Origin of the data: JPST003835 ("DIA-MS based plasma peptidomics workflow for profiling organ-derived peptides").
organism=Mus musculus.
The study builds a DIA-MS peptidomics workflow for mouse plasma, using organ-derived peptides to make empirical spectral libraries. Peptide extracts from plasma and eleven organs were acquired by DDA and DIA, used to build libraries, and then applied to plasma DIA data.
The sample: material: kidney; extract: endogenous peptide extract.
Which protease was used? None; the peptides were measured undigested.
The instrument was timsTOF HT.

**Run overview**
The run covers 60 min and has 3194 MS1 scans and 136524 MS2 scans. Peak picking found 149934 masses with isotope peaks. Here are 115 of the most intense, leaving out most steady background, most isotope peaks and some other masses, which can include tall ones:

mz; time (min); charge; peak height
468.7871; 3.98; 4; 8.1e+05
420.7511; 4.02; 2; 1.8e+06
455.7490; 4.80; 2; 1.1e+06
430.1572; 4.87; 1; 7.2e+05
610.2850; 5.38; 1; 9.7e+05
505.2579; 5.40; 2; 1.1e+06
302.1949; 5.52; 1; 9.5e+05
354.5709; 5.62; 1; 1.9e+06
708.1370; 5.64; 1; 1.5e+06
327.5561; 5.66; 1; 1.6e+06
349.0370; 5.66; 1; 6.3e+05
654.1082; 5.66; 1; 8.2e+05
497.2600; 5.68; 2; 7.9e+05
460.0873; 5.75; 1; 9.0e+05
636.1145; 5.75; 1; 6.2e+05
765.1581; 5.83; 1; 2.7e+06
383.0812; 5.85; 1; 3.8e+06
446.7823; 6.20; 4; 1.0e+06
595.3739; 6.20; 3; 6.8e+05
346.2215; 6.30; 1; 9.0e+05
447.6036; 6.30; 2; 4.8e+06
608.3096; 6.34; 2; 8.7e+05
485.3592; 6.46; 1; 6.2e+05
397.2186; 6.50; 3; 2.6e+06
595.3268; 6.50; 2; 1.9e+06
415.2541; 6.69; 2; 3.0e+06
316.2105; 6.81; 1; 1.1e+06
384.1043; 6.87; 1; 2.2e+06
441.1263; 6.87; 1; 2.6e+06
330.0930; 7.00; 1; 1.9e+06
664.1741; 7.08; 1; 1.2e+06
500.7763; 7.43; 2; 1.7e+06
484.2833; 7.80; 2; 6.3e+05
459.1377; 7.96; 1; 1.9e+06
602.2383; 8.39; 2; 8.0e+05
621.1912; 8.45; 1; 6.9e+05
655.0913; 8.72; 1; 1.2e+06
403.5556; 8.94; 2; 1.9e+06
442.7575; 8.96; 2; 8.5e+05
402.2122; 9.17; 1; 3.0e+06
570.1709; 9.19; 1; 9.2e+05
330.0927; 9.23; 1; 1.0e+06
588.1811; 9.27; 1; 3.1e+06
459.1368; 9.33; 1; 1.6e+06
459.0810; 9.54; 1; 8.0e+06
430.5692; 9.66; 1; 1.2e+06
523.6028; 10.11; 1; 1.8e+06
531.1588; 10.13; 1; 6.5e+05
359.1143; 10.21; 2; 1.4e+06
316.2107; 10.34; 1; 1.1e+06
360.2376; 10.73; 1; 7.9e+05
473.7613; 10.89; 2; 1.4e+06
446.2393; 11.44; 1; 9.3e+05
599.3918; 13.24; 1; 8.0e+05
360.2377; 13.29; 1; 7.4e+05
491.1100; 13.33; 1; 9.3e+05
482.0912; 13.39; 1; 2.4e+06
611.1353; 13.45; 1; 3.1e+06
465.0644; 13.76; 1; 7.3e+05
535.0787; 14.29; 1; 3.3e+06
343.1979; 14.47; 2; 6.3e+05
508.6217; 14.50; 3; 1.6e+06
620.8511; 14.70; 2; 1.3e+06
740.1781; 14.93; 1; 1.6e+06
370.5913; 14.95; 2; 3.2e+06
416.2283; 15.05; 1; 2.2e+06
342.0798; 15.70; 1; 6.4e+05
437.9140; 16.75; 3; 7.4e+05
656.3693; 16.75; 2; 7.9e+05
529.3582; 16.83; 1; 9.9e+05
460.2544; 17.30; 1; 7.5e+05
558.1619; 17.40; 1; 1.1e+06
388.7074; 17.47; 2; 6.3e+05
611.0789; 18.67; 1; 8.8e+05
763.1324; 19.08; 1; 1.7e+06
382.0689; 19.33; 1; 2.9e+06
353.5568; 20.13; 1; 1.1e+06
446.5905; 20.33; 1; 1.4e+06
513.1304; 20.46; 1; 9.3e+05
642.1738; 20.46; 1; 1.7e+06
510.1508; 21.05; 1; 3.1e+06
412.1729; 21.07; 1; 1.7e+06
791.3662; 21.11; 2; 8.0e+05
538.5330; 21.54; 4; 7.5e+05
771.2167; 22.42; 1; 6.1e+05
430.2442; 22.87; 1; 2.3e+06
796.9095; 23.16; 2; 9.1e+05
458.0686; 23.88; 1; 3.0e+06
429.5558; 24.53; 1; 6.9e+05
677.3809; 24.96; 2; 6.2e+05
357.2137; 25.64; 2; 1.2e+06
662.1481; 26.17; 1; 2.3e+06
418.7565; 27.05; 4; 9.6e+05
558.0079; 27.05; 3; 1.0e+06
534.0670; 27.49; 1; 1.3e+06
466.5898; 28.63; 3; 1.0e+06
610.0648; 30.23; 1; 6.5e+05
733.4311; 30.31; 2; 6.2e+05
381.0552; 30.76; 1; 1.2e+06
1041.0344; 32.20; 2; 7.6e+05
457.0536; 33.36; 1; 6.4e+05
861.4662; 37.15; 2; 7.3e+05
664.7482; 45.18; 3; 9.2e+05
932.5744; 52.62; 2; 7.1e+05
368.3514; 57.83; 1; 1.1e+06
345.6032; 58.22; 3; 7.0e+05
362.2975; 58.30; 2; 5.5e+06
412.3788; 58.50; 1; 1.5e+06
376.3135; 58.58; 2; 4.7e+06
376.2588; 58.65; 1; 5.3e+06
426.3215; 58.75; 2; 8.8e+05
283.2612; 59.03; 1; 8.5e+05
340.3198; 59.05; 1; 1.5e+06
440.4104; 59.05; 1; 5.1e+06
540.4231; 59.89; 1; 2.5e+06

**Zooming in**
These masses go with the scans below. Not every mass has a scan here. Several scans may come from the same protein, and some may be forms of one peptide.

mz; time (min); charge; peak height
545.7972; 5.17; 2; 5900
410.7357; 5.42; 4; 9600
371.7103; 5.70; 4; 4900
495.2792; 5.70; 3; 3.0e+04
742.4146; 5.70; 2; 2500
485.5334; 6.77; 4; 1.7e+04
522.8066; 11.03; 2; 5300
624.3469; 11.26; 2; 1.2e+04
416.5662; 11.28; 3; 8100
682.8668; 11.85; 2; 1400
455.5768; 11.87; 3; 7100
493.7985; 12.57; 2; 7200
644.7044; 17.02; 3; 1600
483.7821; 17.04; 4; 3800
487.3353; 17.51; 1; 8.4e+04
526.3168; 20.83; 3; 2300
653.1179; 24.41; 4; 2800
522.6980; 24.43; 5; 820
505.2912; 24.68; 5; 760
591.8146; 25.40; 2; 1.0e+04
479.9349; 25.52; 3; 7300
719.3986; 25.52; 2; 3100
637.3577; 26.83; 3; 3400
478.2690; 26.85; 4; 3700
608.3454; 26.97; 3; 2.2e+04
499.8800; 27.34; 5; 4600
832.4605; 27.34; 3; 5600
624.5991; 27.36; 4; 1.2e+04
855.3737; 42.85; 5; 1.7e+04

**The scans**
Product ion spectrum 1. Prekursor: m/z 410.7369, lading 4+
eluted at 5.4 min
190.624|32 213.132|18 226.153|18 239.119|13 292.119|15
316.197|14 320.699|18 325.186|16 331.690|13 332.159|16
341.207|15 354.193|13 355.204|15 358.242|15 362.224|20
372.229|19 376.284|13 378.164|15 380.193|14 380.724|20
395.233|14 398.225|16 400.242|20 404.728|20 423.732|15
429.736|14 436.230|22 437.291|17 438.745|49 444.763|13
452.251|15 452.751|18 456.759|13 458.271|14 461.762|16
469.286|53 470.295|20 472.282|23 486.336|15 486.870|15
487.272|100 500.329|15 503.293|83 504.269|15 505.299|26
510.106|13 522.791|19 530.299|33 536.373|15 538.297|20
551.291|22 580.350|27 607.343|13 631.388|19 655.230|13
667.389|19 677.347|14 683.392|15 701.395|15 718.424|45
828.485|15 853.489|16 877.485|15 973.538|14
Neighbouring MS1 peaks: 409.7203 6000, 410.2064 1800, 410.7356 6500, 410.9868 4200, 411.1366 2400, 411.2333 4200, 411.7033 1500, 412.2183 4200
Plausible peptides:
1. RTPPKSPSASKSRLQ | 0.99
Fragment ions: 503.293 (y4), 631.388 (y5), 316.197 (y5(2+)), 718.424 (y6), 395.233 (y7(2+)), 438.745 (y8(2+)), 973.538 (y9), 487.272 (y9(2+)), 325.186 (y9(3+)), 354.193 (y10(3+)), 355.204 (b3), 580.350 (b5), 667.389 (b6), 461.762 (b9(2+)), 701.395 (y6-17), 429.736 (y8-18(2+)), 452.751 (b9-18(2+))

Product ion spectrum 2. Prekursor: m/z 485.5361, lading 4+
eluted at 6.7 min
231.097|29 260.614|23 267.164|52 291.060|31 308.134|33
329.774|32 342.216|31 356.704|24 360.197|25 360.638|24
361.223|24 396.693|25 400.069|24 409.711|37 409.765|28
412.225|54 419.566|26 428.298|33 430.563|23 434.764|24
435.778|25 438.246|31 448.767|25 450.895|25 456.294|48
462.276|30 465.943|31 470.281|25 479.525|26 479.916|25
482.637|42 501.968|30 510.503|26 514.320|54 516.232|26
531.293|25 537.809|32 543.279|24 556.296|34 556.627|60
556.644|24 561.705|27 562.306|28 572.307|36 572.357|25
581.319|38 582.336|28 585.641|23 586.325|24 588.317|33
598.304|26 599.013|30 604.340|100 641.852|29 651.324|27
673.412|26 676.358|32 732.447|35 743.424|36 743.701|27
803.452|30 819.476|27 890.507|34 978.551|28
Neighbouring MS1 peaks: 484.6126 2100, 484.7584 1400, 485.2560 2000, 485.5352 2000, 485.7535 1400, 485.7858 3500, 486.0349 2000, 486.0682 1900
Plausible peptides:
1. VVRTPPKSPSASKSRLQT | 0.90
Fragment ions: 604.340 (y5), 732.447 (y6), 819.476 (y7), 890.507 (y8), 537.809 (y10(2+)), 581.319 (y11(2+)), 456.294 (b4), 231.097 (y2-17), 586.325 (y5-18), 572.307 (y11-18(2+))

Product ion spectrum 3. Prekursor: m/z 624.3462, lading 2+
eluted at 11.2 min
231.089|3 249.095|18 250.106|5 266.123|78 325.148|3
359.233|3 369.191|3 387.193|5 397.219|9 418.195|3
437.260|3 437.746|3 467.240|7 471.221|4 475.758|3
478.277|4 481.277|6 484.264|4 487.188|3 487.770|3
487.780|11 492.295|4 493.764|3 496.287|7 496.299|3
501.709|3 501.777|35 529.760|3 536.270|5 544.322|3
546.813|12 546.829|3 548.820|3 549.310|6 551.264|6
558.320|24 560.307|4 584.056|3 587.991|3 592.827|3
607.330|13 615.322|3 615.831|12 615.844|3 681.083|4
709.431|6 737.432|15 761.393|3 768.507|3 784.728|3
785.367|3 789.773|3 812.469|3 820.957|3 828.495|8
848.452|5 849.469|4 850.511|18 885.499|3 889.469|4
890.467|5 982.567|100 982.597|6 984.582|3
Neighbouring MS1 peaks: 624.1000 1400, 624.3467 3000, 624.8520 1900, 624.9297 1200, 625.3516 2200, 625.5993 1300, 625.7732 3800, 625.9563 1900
Plausible peptides:
1. HQPGGGKVQIIN | 0.99
Fragment ions: 359.233 (y3), 828.495 (y8), 885.499 (y9), 982.567 (y10), 266.123 (b2), 761.393 (b8), 889.469 (b9), 501.777 (b10(2+)), 558.320 (b11(2+)), 249.095 (b2-17), 549.310 (b11-18(2+)), 615.831 (precursor-17(2+)), 397.219 (int(PGGGK)), 496.287 (int(PGGGKV))

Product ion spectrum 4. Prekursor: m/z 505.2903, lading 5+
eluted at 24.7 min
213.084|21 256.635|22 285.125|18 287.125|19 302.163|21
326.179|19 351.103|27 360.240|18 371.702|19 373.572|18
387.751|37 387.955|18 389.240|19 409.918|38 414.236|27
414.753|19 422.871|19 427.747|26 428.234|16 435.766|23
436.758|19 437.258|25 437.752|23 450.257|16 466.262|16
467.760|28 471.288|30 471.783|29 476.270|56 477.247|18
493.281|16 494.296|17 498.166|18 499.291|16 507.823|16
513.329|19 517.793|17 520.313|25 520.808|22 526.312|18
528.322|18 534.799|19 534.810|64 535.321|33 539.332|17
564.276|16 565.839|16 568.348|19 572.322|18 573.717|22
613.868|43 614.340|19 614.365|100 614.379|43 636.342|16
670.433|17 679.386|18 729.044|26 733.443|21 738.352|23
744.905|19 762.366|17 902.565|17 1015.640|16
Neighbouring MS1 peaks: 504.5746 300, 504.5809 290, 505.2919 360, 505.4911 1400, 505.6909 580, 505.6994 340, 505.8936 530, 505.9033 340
Plausible peptides:
1. SKSRLQTAPVPMPDLKNVRSKIG | 0.60
2. something else | 0.40
Fragment ions: 507.823 (y9(2+)), 613.868 (y11(2+)), 679.386 (y12(2+)), 436.758 (b8(2+)), 534.810 (b10(2+)), 427.747 (b8-18(2+)), 428.234 (b8-17(2+)), 476.270 (b9-18(2+))

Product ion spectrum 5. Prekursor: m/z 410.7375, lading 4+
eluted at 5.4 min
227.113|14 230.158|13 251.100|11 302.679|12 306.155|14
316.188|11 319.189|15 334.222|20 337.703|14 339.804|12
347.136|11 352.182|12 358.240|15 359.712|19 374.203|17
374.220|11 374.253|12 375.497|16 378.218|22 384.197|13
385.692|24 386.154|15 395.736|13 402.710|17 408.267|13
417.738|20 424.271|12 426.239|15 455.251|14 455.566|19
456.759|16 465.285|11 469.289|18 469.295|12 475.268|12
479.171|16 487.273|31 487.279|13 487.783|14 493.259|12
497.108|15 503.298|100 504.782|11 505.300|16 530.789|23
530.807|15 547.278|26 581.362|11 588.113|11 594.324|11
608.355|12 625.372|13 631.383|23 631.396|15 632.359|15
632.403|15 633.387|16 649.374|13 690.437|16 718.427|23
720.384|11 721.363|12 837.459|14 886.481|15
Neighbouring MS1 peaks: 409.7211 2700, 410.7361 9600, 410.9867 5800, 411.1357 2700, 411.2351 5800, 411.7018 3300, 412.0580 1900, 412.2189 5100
Plausible peptides:
1. RTPPKSPSASKSRLQ | 0.90
Fragment ions: 631.383 (y5), 359.712 (y6(2+)), 487.273 (y9(2+)), 530.789 (y10(2+)), 426.239 (b8(2+)), 649.374 (b6-18), 230.158 (a2), 374.203 (int(SASK)), 594.324 (int(PPKSPS))

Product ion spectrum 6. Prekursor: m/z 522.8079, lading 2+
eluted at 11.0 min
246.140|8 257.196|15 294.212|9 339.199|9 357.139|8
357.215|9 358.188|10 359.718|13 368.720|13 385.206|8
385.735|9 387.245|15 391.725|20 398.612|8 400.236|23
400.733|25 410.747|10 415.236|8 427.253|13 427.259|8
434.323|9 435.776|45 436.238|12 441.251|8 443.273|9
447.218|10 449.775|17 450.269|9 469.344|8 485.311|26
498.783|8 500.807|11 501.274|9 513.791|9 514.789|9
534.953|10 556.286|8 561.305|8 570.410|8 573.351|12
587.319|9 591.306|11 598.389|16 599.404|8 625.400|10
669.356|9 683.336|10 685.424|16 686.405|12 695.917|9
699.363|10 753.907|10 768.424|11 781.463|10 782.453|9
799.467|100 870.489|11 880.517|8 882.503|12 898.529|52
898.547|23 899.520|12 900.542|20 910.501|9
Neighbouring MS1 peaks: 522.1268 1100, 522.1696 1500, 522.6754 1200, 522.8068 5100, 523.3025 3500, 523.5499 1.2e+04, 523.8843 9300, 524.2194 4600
Plausible peptides:
1. KKLDLSNVQ | 0.99
Fragment ions: 447.218 (y4), 257.196 (b2), 485.311 (b4), 598.389 (b5), 685.424 (b6), 799.467 (b7), 400.236 (b7(2+)), 898.529 (b8), 449.775 (b8(2+)), 781.463 (b7-18), 782.453 (b7-17), 391.725 (b7-17(2+)), 880.517 (b8-18), 441.251 (b8-17(2+)), 513.791 (precursor-18(2+)), 357.215 (int(KLD))

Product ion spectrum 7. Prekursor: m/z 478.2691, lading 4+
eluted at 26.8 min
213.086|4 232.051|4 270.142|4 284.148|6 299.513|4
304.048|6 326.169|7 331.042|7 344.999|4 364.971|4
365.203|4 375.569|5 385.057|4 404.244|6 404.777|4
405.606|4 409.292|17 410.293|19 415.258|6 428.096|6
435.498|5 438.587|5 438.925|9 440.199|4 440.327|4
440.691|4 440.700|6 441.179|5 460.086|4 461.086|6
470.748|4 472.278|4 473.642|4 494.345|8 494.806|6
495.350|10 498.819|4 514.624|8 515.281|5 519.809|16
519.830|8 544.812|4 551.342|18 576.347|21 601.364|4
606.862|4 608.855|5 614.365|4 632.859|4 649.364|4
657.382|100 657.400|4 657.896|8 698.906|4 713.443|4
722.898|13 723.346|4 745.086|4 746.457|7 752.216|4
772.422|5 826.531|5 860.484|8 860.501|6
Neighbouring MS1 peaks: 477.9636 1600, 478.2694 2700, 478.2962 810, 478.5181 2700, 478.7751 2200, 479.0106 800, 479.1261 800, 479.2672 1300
Plausible peptides:
1. TAPVPMPDLKNVRSKIGS | 0.99
Fragment ions: 404.244 (y4), 746.457 (y7), 860.501 (y8), 494.806 (y9(2+)), 551.342 (y10(2+)), 608.855 (y11(2+)), 657.382 (y12(2+)), 438.587 (y12(3+)), 722.898 (y13(2+)), 514.624 (y14(3+)), 270.142 (b3), 860.484 (y16-18(2+)), 326.169 (int(PDL)), 441.179 (int(PMPD))

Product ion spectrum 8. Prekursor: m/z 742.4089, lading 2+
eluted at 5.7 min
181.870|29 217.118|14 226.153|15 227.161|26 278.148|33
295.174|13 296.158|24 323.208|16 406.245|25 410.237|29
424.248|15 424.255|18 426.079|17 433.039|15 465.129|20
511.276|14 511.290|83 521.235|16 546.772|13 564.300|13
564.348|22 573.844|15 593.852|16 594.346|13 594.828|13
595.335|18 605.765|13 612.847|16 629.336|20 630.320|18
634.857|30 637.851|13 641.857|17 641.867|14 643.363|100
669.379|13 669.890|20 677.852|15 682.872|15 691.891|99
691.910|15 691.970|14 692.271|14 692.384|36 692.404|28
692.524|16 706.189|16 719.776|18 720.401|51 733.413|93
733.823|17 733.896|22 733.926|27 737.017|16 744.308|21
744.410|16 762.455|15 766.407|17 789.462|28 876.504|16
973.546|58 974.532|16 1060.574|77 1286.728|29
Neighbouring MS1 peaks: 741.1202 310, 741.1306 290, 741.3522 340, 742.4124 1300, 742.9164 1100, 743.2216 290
Plausible peptides:
1. TPPKSPSASKSRLQ | 0.90
Fragment ions: 789.462 (y7), 876.504 (y8), 973.546 (y9), 1060.574 (y10), 594.828 (y11(2+)), 643.363 (y12(2+)), 691.891 (y13(2+)), 296.158 (b3), 424.255 (b4), 511.290 (b5), 766.407 (b8), 612.847 (b12(2+)), 669.379 (b13(2+)), 634.857 (y12-17(2+)), 278.148 (b3-18), 406.245 (b4-18), 733.413 (precursor-18(2+)), 733.896 (precursor-17(2+)), 226.153 (int(PK)), 323.208 (int(PPK)), 410.237 (int(PPKS)), 595.335 (y11(2+)+i)

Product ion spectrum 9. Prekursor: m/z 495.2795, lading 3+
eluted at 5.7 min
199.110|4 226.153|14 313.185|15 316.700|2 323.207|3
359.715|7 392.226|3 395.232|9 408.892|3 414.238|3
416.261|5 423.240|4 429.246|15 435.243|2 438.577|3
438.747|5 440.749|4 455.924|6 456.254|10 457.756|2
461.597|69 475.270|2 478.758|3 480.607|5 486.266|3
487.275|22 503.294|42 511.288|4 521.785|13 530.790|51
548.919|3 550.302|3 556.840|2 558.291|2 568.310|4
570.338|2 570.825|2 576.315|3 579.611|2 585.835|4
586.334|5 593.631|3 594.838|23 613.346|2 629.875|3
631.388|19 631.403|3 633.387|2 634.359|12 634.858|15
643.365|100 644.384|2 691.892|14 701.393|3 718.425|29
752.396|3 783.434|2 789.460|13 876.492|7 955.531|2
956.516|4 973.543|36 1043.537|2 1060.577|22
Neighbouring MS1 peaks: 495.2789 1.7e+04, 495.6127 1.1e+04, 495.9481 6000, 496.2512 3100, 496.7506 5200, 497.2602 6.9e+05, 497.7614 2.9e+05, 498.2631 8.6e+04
Same neutral mass as scan 8, at another charge and at about the same time. The peaks in common include that scan's b5, y7, y8, y9, y10, y11(2+), y12(2+) and y13(2+).
Plausible peptides:
1. TPPKSPSASKSRLQ | 0.99
Fragment ions: 416.261 (y3), 503.294 (y4), 631.388 (y5), 718.425 (y6), 359.715 (y6(2+)), 789.460 (y7), 395.232 (y7(2+)), 876.492 (y8), 438.747 (y8(2+)), 973.543 (y9), 487.275 (y9(2+)), 1060.577 (y10), 530.790 (y10(2+)), 594.838 (y11(2+)), 643.365 (y12(2+)), 429.246 (y12(3+)), 691.892 (y13(2+)), 461.597 (y13(3+)), 199.110 (b2), 511.288 (b5), 486.266 (y4-17), 701.393 (y6-17), 955.531 (y9-18), 956.516 (y9-17), 478.758 (y9-17(2+)), 1043.537 (y10-17), 521.785 (y10-18(2+)), 585.835 (y11-18(2+)), 634.359 (y12-18(2+)), 634.858 (y12-17(2+)), 313.185 (int(PKS)), 323.207 (int(PPK)), 558.291 (int(PSASKS)), 568.310 (int(PKSPSA)), 586.334 (y11-18(2+)+i)

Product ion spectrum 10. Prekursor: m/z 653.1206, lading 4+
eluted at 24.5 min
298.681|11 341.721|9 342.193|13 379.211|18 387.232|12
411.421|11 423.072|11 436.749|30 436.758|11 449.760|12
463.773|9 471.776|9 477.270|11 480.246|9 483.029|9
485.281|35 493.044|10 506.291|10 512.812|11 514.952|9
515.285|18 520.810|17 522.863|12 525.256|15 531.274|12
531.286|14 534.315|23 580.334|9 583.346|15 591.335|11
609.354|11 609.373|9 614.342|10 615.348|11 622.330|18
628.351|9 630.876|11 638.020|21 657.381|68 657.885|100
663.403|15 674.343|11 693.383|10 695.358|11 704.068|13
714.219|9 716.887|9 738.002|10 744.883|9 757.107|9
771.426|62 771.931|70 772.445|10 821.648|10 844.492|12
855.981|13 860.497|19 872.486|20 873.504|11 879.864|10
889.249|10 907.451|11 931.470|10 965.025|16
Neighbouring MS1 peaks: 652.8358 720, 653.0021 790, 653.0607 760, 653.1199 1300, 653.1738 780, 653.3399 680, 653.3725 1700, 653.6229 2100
Plausible peptides:
1. SKSRLQTAPVPMPDLKNVRSKIGS | 0.90
Fragment ions: 860.497 (y8), 657.381 (y12(2+)), 771.426 (y14(2+)), 872.486 (b8), 436.749 (b8(2+)), 485.281 (b9(2+)), 583.346 (b11(2+)), 342.193 (b6-17(2+)), 657.885 (y12(2+)+i), 771.931 (y14(2+)+i)

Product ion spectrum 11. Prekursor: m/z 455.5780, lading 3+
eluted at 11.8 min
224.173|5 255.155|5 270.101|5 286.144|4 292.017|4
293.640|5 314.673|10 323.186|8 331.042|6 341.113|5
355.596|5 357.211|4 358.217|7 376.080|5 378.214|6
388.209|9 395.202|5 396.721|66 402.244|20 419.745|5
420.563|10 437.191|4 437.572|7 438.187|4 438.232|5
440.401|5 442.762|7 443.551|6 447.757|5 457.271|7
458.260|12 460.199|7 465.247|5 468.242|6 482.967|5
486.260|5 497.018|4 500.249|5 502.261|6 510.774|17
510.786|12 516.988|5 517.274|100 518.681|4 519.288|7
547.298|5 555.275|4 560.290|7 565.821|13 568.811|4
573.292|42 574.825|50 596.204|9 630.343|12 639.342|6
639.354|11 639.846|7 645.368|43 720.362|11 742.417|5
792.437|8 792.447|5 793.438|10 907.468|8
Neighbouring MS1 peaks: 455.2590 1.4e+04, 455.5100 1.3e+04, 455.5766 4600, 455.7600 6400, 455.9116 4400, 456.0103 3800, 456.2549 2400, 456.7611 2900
Plausible peptides:
1. SEKLDFKDRVQ | 0.99
Fragment ions: 402.244 (y3), 517.274 (y4), 645.368 (y5), 323.186 (y5(2+)), 792.437 (y6), 396.721 (y6(2+)), 907.468 (y7), 510.774 (y8(2+)), 574.825 (y9(2+)), 639.342 (y10(2+)), 458.260 (b4), 573.292 (b5), 720.362 (b6), 560.290 (b9(2+)), 500.249 (y4-17), 314.673 (y5-17(2+)), 388.209 (y6-17(2+)), 502.261 (y8-17(2+)), 565.821 (y9-18(2+)), 630.343 (y10-18(2+)), 555.275 (b5-18), 357.211 (int(KLD)), 547.298 (int(FKDR)), 639.846 (y10(2+)+i)

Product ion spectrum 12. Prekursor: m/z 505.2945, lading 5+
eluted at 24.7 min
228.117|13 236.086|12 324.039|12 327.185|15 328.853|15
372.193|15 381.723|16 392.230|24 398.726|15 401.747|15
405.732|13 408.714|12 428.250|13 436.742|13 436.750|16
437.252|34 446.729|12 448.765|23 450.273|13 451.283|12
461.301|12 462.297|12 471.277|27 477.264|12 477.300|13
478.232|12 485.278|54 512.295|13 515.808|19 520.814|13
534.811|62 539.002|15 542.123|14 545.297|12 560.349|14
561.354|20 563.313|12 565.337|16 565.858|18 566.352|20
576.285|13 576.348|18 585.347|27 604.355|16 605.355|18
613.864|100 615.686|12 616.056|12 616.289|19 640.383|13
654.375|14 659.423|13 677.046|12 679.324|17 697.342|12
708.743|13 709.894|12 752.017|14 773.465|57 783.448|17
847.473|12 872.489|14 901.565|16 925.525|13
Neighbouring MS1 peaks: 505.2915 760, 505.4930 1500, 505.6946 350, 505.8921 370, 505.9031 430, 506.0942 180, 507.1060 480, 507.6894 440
Compared with scan 10, this peptide measures about 87.02 Da lighter. Recurring here: that scan's b8, b8(2+) and b9(2+). Moved by the same mass, divided by the ion's charge: that scan's y8 to 773.465 (y7 here), y12(2+) to 613.864 (y11(2+) here).
Plausible peptides:
1. SKSRLQTAPVPMPDLKNVRSKIG | 0.90
Fragment ions: 560.349 (y5), 659.423 (y6), 773.465 (y7), 901.565 (y8), 451.283 (y8(2+)), 565.337 (y10(2+)), 613.864 (y11(2+)), 872.489 (b8), 436.750 (b8(2+)), 485.278 (b9(2+)), 534.811 (b10(2+)), 605.355 (y11-17(2+)), 783.448 (b7-18), 392.230 (b7-18(2+))

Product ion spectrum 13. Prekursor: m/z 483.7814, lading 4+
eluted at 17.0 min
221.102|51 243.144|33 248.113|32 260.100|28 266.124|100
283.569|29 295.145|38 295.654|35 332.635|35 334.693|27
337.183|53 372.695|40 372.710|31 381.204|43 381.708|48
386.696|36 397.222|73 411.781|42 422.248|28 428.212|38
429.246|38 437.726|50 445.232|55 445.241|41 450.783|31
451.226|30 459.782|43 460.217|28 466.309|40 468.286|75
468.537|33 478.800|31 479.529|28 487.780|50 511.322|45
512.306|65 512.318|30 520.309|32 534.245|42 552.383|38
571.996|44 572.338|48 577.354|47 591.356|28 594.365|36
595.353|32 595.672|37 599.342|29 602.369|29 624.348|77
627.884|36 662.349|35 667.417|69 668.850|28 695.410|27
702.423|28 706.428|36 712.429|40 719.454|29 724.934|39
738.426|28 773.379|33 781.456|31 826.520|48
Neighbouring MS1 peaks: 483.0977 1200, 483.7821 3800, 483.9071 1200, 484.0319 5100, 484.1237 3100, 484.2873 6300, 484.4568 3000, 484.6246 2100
Plausible peptides:
1. HQPGGGKVQIINKKLDLS | 0.90
Fragment ions: 266.124 (b2), 534.245 (b6), 662.349 (b7), 381.204 (b8(2+)), 445.232 (b9(2+)), 571.996 (b16(3+)), 577.354 (y10-18(2+)), 719.454 (y13-18(2+)), 248.113 (b2-18), 372.695 (b8-17(2+)), 479.529 (precursor-17(4+))

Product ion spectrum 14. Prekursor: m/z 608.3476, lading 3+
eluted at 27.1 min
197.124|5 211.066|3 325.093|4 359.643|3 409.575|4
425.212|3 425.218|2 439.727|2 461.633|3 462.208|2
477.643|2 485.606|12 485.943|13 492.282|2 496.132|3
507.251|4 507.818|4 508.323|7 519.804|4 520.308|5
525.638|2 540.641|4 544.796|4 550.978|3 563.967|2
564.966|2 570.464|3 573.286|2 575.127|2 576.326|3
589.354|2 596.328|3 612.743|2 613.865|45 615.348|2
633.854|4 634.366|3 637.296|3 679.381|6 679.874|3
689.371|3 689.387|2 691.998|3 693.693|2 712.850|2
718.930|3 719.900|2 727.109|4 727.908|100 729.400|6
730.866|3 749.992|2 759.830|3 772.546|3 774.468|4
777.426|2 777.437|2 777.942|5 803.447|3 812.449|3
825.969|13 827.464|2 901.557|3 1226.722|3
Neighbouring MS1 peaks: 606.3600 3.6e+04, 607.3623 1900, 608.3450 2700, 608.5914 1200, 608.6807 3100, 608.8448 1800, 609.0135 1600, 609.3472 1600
Compared with scan 7, this peptide measures about 87.03 Da lighter. Shifted by that mass, divided by the ion's charge: that scan's y10(2+) to 507.818 (y9(2+) here), y12(2+) to 613.865 (y11(2+) here), y13(2+) to 679.381 (y12(2+) here).
Plausible peptides:
1. TAPVPMPDLKNVRSKIG | 0.90
Fragment ions: 901.557 (y8), 507.818 (y9(2+)), 1226.722 (y11), 613.865 (y11(2+)), 679.381 (y12(2+)), 727.908 (y13(2+)), 777.437 (y14(2+)), 825.969 (y15(2+)), 550.978 (y15(3+)), 425.218 (int(PVPM)), 637.296 (int(PVPMPD))

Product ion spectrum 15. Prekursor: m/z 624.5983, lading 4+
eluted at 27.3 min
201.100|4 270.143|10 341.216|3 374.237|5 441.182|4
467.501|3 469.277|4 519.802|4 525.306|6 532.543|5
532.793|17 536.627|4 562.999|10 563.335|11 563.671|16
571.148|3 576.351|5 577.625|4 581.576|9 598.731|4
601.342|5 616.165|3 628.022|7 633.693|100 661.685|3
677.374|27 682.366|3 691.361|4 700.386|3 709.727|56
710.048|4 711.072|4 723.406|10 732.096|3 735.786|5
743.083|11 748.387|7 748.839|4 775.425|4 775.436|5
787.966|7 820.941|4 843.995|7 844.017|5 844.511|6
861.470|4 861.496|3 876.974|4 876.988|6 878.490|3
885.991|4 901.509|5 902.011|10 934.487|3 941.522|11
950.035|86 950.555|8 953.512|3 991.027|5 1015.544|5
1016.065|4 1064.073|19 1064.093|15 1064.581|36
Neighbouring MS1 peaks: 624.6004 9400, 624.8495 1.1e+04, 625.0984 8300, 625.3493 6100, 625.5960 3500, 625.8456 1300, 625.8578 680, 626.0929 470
Compared with scan 7, the neutral mass is about 585.32 Da heavier. Shared peaks include that scan's b3. Shifted by that mass, divided by the ion's charge: scan 7's y10(2+) to 843.995 (y15(2+) here), y11(2+) to 901.509 (y16(2+) here), y12(2+) to 950.035 (y17(2+) here), y12(3+) to 633.693 (y17(3+) here), y14(3+) to 709.727 (y19(3+) here).
Plausible peptides:
1. TAPVPMPDLKNVRSKIGSTENLK | 0.99
Fragment ions: 374.237 (y3), 691.361 (y6), 748.387 (y7), 861.470 (y8), 723.406 (y13(2+)), 525.306 (y14(3+)), 843.995 (y15(2+)), 562.999 (y15(3+)), 901.509 (y16(2+)), 601.342 (y16(3+)), 950.035 (y17(2+)), 633.693 (y17(3+)), 677.374 (y18(3+)), 709.727 (y19(3+)), 581.576 (y21(4+)), 270.143 (b3), 941.522 (y17-17(2+)), 441.182 (int(PMPD)), 563.335 (y15(3+)+i), 563.671 (y15(3+)+2i), 902.011 (y16(2+)+i)

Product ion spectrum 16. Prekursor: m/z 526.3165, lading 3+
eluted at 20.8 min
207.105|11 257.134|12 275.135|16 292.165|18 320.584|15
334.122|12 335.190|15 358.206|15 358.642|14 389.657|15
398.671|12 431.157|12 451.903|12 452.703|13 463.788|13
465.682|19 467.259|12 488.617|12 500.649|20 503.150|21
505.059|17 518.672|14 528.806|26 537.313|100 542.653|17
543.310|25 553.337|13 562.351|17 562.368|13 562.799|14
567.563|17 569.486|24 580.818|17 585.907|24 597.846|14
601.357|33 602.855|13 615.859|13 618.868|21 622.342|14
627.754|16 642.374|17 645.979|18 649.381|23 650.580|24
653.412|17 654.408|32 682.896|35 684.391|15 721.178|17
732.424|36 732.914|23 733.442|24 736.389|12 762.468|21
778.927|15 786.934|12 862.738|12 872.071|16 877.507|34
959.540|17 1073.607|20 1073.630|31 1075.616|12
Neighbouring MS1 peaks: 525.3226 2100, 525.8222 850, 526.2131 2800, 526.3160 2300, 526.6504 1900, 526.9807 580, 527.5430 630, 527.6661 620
Plausible peptides:
1. IVYKPVDLSKVTSK | 0.99
Fragment ions: 335.190 (y3), 562.351 (y5), 649.381 (y6), 762.468 (y7), 877.507 (y8), 1073.630 (y10), 537.313 (y10(2+)), 601.357 (y11(2+)), 682.896 (y12(2+)), 732.424 (y13(2+)), 488.617 (y13(3+)), 959.540 (y9-17), 528.806 (y10-17(2+)), 358.206 (b3-18)

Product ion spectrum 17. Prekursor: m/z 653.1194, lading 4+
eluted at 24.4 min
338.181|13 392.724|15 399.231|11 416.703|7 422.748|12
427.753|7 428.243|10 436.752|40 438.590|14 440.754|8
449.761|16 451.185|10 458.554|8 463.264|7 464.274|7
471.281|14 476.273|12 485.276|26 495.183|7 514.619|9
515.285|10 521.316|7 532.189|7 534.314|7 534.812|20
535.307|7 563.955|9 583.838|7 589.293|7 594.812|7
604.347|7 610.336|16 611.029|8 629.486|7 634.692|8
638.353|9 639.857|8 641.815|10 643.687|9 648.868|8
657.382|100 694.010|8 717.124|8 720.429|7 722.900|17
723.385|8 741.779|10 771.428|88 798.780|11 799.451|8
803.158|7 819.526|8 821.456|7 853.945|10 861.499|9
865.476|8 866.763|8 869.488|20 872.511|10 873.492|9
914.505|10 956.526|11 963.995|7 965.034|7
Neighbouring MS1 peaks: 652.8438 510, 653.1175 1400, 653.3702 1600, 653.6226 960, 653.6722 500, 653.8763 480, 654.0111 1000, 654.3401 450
The same precursor as scan 10 and at about the same time. Shared peaks include that scan's b8(2+), b9(2+), y12(2+) and y14(2+).
Plausible peptides:
1. SKSRLQTAPVPMPDLKNVRSKIGS | 0.90
Fragment ions: 657.382 (y12(2+)), 438.590 (y12(3+)), 722.900 (y13(2+)), 771.428 (y14(2+)), 514.619 (y14(3+)), 869.488 (y16(2+)), 798.780 (y22(3+)), 436.752 (b8(2+)), 485.276 (b9(2+)), 534.812 (b10(2+)), 648.868 (b12(2+)), 392.724 (b7-17(2+)), 427.753 (b8-18(2+)), 428.243 (b8-17(2+)), 476.273 (b9-18(2+)), 639.857 (b12-18(2+))

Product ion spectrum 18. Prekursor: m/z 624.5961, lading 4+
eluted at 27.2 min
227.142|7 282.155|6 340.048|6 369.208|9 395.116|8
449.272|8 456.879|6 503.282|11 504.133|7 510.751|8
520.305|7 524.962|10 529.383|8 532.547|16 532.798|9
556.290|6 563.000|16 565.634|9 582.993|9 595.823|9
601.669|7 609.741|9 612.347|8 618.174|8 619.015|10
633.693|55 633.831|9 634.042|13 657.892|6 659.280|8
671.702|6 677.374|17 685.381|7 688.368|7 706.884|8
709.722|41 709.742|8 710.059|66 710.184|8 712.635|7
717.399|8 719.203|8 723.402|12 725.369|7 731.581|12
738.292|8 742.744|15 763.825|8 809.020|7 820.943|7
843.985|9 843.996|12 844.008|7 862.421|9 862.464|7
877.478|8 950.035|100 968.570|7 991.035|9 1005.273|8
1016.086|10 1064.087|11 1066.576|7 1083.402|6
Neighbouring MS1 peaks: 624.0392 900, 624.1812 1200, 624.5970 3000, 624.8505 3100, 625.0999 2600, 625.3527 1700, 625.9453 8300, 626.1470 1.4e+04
The same precursor as scan 15 and at about the same time. Recurring here: that scan's y13(2+), y15(2+), y15(3+), y17(2+), y17(3+), y18(3+) and y19(3+).
Plausible peptides:
1. TAPVPMPDLKNVRSKIGSTENLK | 0.90
Fragment ions: 503.282 (y4), 723.402 (y13(2+)), 843.996 (y15(2+)), 563.000 (y15(3+)), 950.035 (y17(2+)), 633.693 (y17(3+)), 677.374 (y18(3+)), 1064.087 (y19(2+)), 709.722 (y19(3+)), 742.744 (y20(3+)), 710.059 (y19(3+)+i)

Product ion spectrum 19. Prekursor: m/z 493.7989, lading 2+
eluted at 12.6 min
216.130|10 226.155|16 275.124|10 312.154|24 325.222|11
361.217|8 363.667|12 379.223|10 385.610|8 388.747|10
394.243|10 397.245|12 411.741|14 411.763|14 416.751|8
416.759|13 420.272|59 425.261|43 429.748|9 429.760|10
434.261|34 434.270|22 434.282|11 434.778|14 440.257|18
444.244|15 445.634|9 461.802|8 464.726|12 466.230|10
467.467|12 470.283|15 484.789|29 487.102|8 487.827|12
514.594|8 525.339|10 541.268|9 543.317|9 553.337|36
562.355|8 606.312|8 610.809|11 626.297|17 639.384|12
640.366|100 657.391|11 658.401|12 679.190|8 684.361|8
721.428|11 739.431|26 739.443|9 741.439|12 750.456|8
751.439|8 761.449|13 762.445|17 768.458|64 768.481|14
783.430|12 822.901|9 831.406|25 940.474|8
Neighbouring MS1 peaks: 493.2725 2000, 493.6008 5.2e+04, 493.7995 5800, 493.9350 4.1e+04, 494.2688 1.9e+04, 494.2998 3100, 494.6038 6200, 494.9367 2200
Plausible peptides:
1. KPVDLSKVT | 0.99
Fragment ions: 434.261 (y4), 761.449 (y7), 429.748 (y8(2+)), 226.155 (b2), 325.222 (b3), 440.257 (b4), 553.337 (b5), 640.366 (b6), 768.458 (b7), 434.270 (b8(2+)), 750.456 (b7-18), 751.439 (b7-17), 425.261 (b8-18(2+)), 525.339 (a5), 484.789 (precursor-18(2+)), 312.154 (int(PVD)), 444.244 (int(DLSK))

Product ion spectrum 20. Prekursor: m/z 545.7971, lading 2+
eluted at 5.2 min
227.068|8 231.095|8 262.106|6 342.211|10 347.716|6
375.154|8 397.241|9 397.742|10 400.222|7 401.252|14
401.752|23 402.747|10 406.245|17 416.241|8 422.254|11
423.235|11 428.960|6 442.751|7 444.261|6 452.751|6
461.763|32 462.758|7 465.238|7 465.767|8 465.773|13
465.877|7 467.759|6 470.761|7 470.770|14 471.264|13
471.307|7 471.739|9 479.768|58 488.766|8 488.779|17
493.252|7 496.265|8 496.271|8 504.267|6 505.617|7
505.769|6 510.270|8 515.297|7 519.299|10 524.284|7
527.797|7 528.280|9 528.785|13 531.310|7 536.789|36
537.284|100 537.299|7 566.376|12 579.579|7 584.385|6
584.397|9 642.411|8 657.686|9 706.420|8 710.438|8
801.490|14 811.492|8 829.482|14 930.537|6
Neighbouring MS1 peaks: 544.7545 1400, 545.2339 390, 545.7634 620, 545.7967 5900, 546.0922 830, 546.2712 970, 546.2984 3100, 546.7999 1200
Plausible peptides:
1. VRSKIGSTEN | 0.98
Fragment ions: 262.106 (y2), 496.265 (y9(2+)), 471.307 (b4), 584.385 (b5), 829.482 (b8), 479.768 (b9(2+)), 566.376 (b5-18), 710.438 (b7-18), 811.492 (b8-18), 406.245 (b8-18(2+)), 470.761 (b9-18(2+)), 471.264 (b9-17(2+)), 536.789 (precursor-18(2+)), 537.284 (precursor-17(2+)), 375.154 (int(GSTE))

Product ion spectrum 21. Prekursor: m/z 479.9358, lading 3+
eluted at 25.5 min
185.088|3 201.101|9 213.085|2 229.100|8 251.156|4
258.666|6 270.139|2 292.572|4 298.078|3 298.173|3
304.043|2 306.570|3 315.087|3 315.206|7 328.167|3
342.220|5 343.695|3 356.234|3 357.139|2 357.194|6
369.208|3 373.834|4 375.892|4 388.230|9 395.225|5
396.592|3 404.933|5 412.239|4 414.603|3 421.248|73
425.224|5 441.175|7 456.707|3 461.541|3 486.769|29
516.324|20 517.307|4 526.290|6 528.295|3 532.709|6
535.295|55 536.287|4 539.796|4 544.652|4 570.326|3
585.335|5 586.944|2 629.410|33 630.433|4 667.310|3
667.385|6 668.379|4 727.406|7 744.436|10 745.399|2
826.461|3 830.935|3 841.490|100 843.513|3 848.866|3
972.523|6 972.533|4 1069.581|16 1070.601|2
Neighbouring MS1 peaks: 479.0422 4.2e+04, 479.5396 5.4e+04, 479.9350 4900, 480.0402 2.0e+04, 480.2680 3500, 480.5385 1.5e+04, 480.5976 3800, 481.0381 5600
Compared with scan 14, the neutral mass is about 385.24 Da lighter. Shifted by that mass, divided by the ion's charge: that scan's y8 to 516.324 (y4 here), y9(2+) to 315.206 (y5(2+) here), y11 to 841.490 (y7 here), y11(2+) to 421.248 (y7(2+) here), y12(2+) to 486.769 (y8(2+) here).
Plausible peptides:
1. TAPVPMPDLKNVR | 0.99
Fragment ions: 388.230 (y3), 516.324 (y4), 258.666 (y4(2+)), 629.410 (y5), 315.206 (y5(2+)), 744.436 (y6), 841.490 (y7), 421.248 (y7(2+)), 972.533 (y8), 486.769 (y8(2+)), 1069.581 (y9), 535.295 (y9(2+)), 727.406 (y6-17), 412.239 (y7-18(2+)), 526.290 (y9-18(2+)), 213.085 (int(PD)), 229.100 (int(PM)), 328.167 (int(VPM)), 425.224 (int(PVPM))

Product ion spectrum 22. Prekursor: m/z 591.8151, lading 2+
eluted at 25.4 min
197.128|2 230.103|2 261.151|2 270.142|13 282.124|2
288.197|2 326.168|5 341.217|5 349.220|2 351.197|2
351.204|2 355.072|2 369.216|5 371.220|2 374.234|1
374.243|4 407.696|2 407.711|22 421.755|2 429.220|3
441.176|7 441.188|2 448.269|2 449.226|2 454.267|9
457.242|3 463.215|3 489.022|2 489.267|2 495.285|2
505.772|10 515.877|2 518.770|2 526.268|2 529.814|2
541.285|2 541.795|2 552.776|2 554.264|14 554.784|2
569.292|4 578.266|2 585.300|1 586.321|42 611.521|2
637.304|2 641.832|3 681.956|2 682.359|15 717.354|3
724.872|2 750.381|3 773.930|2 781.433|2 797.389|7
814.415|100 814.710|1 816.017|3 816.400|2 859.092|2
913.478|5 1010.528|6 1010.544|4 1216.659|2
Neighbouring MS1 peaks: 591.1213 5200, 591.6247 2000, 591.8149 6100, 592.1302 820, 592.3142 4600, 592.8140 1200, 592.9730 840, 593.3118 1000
Against scan 21, this peptide measures about 255.17 Da lighter. Moved by the same mass: that scan's y4 to 261.151 (y2 here), y5 to 374.243 (y3 here), y6 to 489.267 (y4 here), y7 to 586.321 (y5 here), y8 to 717.354 (y6 here).
Plausible peptides:
1. TAPVPMPDLKN | 0.99
Fragment ions: 261.151 (y2), 374.243 (y3), 489.267 (y4), 586.321 (y5), 717.354 (y6), 814.415 (y7), 407.711 (y7(2+)), 913.478 (y8), 457.242 (y8(2+)), 1010.528 (y9), 505.772 (y9(2+)), 541.285 (y10(2+)), 270.142 (b3), 369.216 (b4), 569.292 (y5-17), 797.389 (y7-17), 351.204 (b4-18), 341.217 (a4), 197.128 (int(PV)), 326.168 (int(PDL)), 454.267 (int(PDLK)), 554.264 (int(PMPDL)), 637.304 (int(PVPMPD)), 682.359 (int(PMPDLK))

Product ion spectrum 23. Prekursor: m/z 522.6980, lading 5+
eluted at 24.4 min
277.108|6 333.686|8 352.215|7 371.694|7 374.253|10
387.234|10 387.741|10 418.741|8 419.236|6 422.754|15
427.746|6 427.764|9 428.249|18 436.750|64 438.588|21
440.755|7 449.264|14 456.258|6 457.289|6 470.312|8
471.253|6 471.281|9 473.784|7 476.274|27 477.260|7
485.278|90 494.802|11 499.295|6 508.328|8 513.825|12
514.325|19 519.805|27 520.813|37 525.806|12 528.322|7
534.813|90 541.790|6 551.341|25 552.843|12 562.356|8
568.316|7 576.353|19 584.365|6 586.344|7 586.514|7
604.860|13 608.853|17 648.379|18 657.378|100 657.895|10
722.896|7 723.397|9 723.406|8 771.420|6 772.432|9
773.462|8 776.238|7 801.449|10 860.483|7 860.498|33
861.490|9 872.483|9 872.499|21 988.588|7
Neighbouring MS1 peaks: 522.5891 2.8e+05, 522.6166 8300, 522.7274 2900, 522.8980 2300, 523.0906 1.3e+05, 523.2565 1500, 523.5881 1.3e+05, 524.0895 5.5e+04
Same neutral mass as scan 10, in a different charge state and at about the same time. Recurring here: scan 10's b8, b8(2+), b9(2+), y8, y12(2+) and y14(2+).
Plausible peptides:
1. SKSRLQTAPVPMPDLKNVRSKIGS | 0.90
Fragment ions: 860.498 (y8), 988.588 (y9), 494.802 (y9(2+)), 551.341 (y10(2+)), 608.853 (y11(2+)), 657.378 (y12(2+)), 438.588 (y12(3+)), 722.896 (y13(2+)), 771.420 (y14(2+)), 801.449 (b7), 872.499 (b8), 436.750 (b8(2+)), 485.278 (b9(2+)), 534.813 (b10(2+)), 648.379 (y12-18(2+)), 860.483 (y16-18(2+)), 427.746 (b8-18(2+)), 476.274 (b9-18(2+)), 525.806 (b10-18(2+)), 773.462 (a7), 471.253 (int(DLKN)), 499.295 (int(RLQT)), 723.397 (y13(2+)+i)

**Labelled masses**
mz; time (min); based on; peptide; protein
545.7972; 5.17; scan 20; VRSKIGSTEN; Mapt
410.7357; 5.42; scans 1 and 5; RTPPKSPSASKSRLQ; Mapt
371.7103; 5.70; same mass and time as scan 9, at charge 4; TPPKSPSASKSRLQ; Mapt
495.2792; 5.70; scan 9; TPPKSPSASKSRLQ; Mapt
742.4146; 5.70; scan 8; TPPKSPSASKSRLQ; Mapt
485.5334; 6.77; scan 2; VVRTPPKSPSASKSRLQT; Mapt
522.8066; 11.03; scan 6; KKLDLSNVQ; Mapt
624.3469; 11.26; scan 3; HQPGGGKVQIIN; Mapt
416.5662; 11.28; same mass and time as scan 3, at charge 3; HQPGGGKVQIIN; Mapt
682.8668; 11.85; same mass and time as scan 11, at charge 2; SEKLDFKDRVQ; Mapt
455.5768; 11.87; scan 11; SEKLDFKDRVQ; Mapt
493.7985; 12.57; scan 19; KPVDLSKVT; Mapt
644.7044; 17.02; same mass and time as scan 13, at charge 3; HQPGGGKVQIINKKLDLS; Mapt
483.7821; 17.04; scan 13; HQPGGGKVQIINKKLDLS; Mapt
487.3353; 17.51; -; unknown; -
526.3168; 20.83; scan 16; IVYKPVDLSKVTSK; Mapt
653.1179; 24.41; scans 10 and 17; SKSRLQTAPVPMPDLKNVRSKIGS; Mapt
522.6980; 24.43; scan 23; SKSRLQTAPVPMPDLKNVRSKIGS; Mapt
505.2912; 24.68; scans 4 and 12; SKSRLQTAPVPMPDLKNVRSKIG; Mapt
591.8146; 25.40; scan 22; TAPVPMPDLKN; Mapt
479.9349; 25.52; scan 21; TAPVPMPDLKNVR; Mapt
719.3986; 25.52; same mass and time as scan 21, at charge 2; TAPVPMPDLKNVR; Mapt
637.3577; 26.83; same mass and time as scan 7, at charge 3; TAPVPMPDLKNVRSKIGS; Mapt
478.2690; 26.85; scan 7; TAPVPMPDLKNVRSKIGS; Mapt
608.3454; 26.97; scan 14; TAPVPMPDLKNVRSKIG; Mapt
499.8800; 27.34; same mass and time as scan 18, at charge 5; TAPVPMPDLKNVRSKIGSTENLK; Mapt
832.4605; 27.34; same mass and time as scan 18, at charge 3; TAPVPMPDLKNVRSKIGSTENLK; Mapt
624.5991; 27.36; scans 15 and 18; TAPVPMPDLKNVRSKIGSTENLK; Mapt
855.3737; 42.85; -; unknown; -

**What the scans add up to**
- Scans 1, 2, 3, 5, 6, 7, 8, 9, 10, 11, 12, 13, 14, 15, 16, 17, 18, 19, 20, 21, 22 and 23: 17 peptides of Microtubule-associated protein tau (Mapt, P10637). These scans cover residues 520-580, 600-613 and 633-643 of its 733 residues. Scan 4 may belong here too.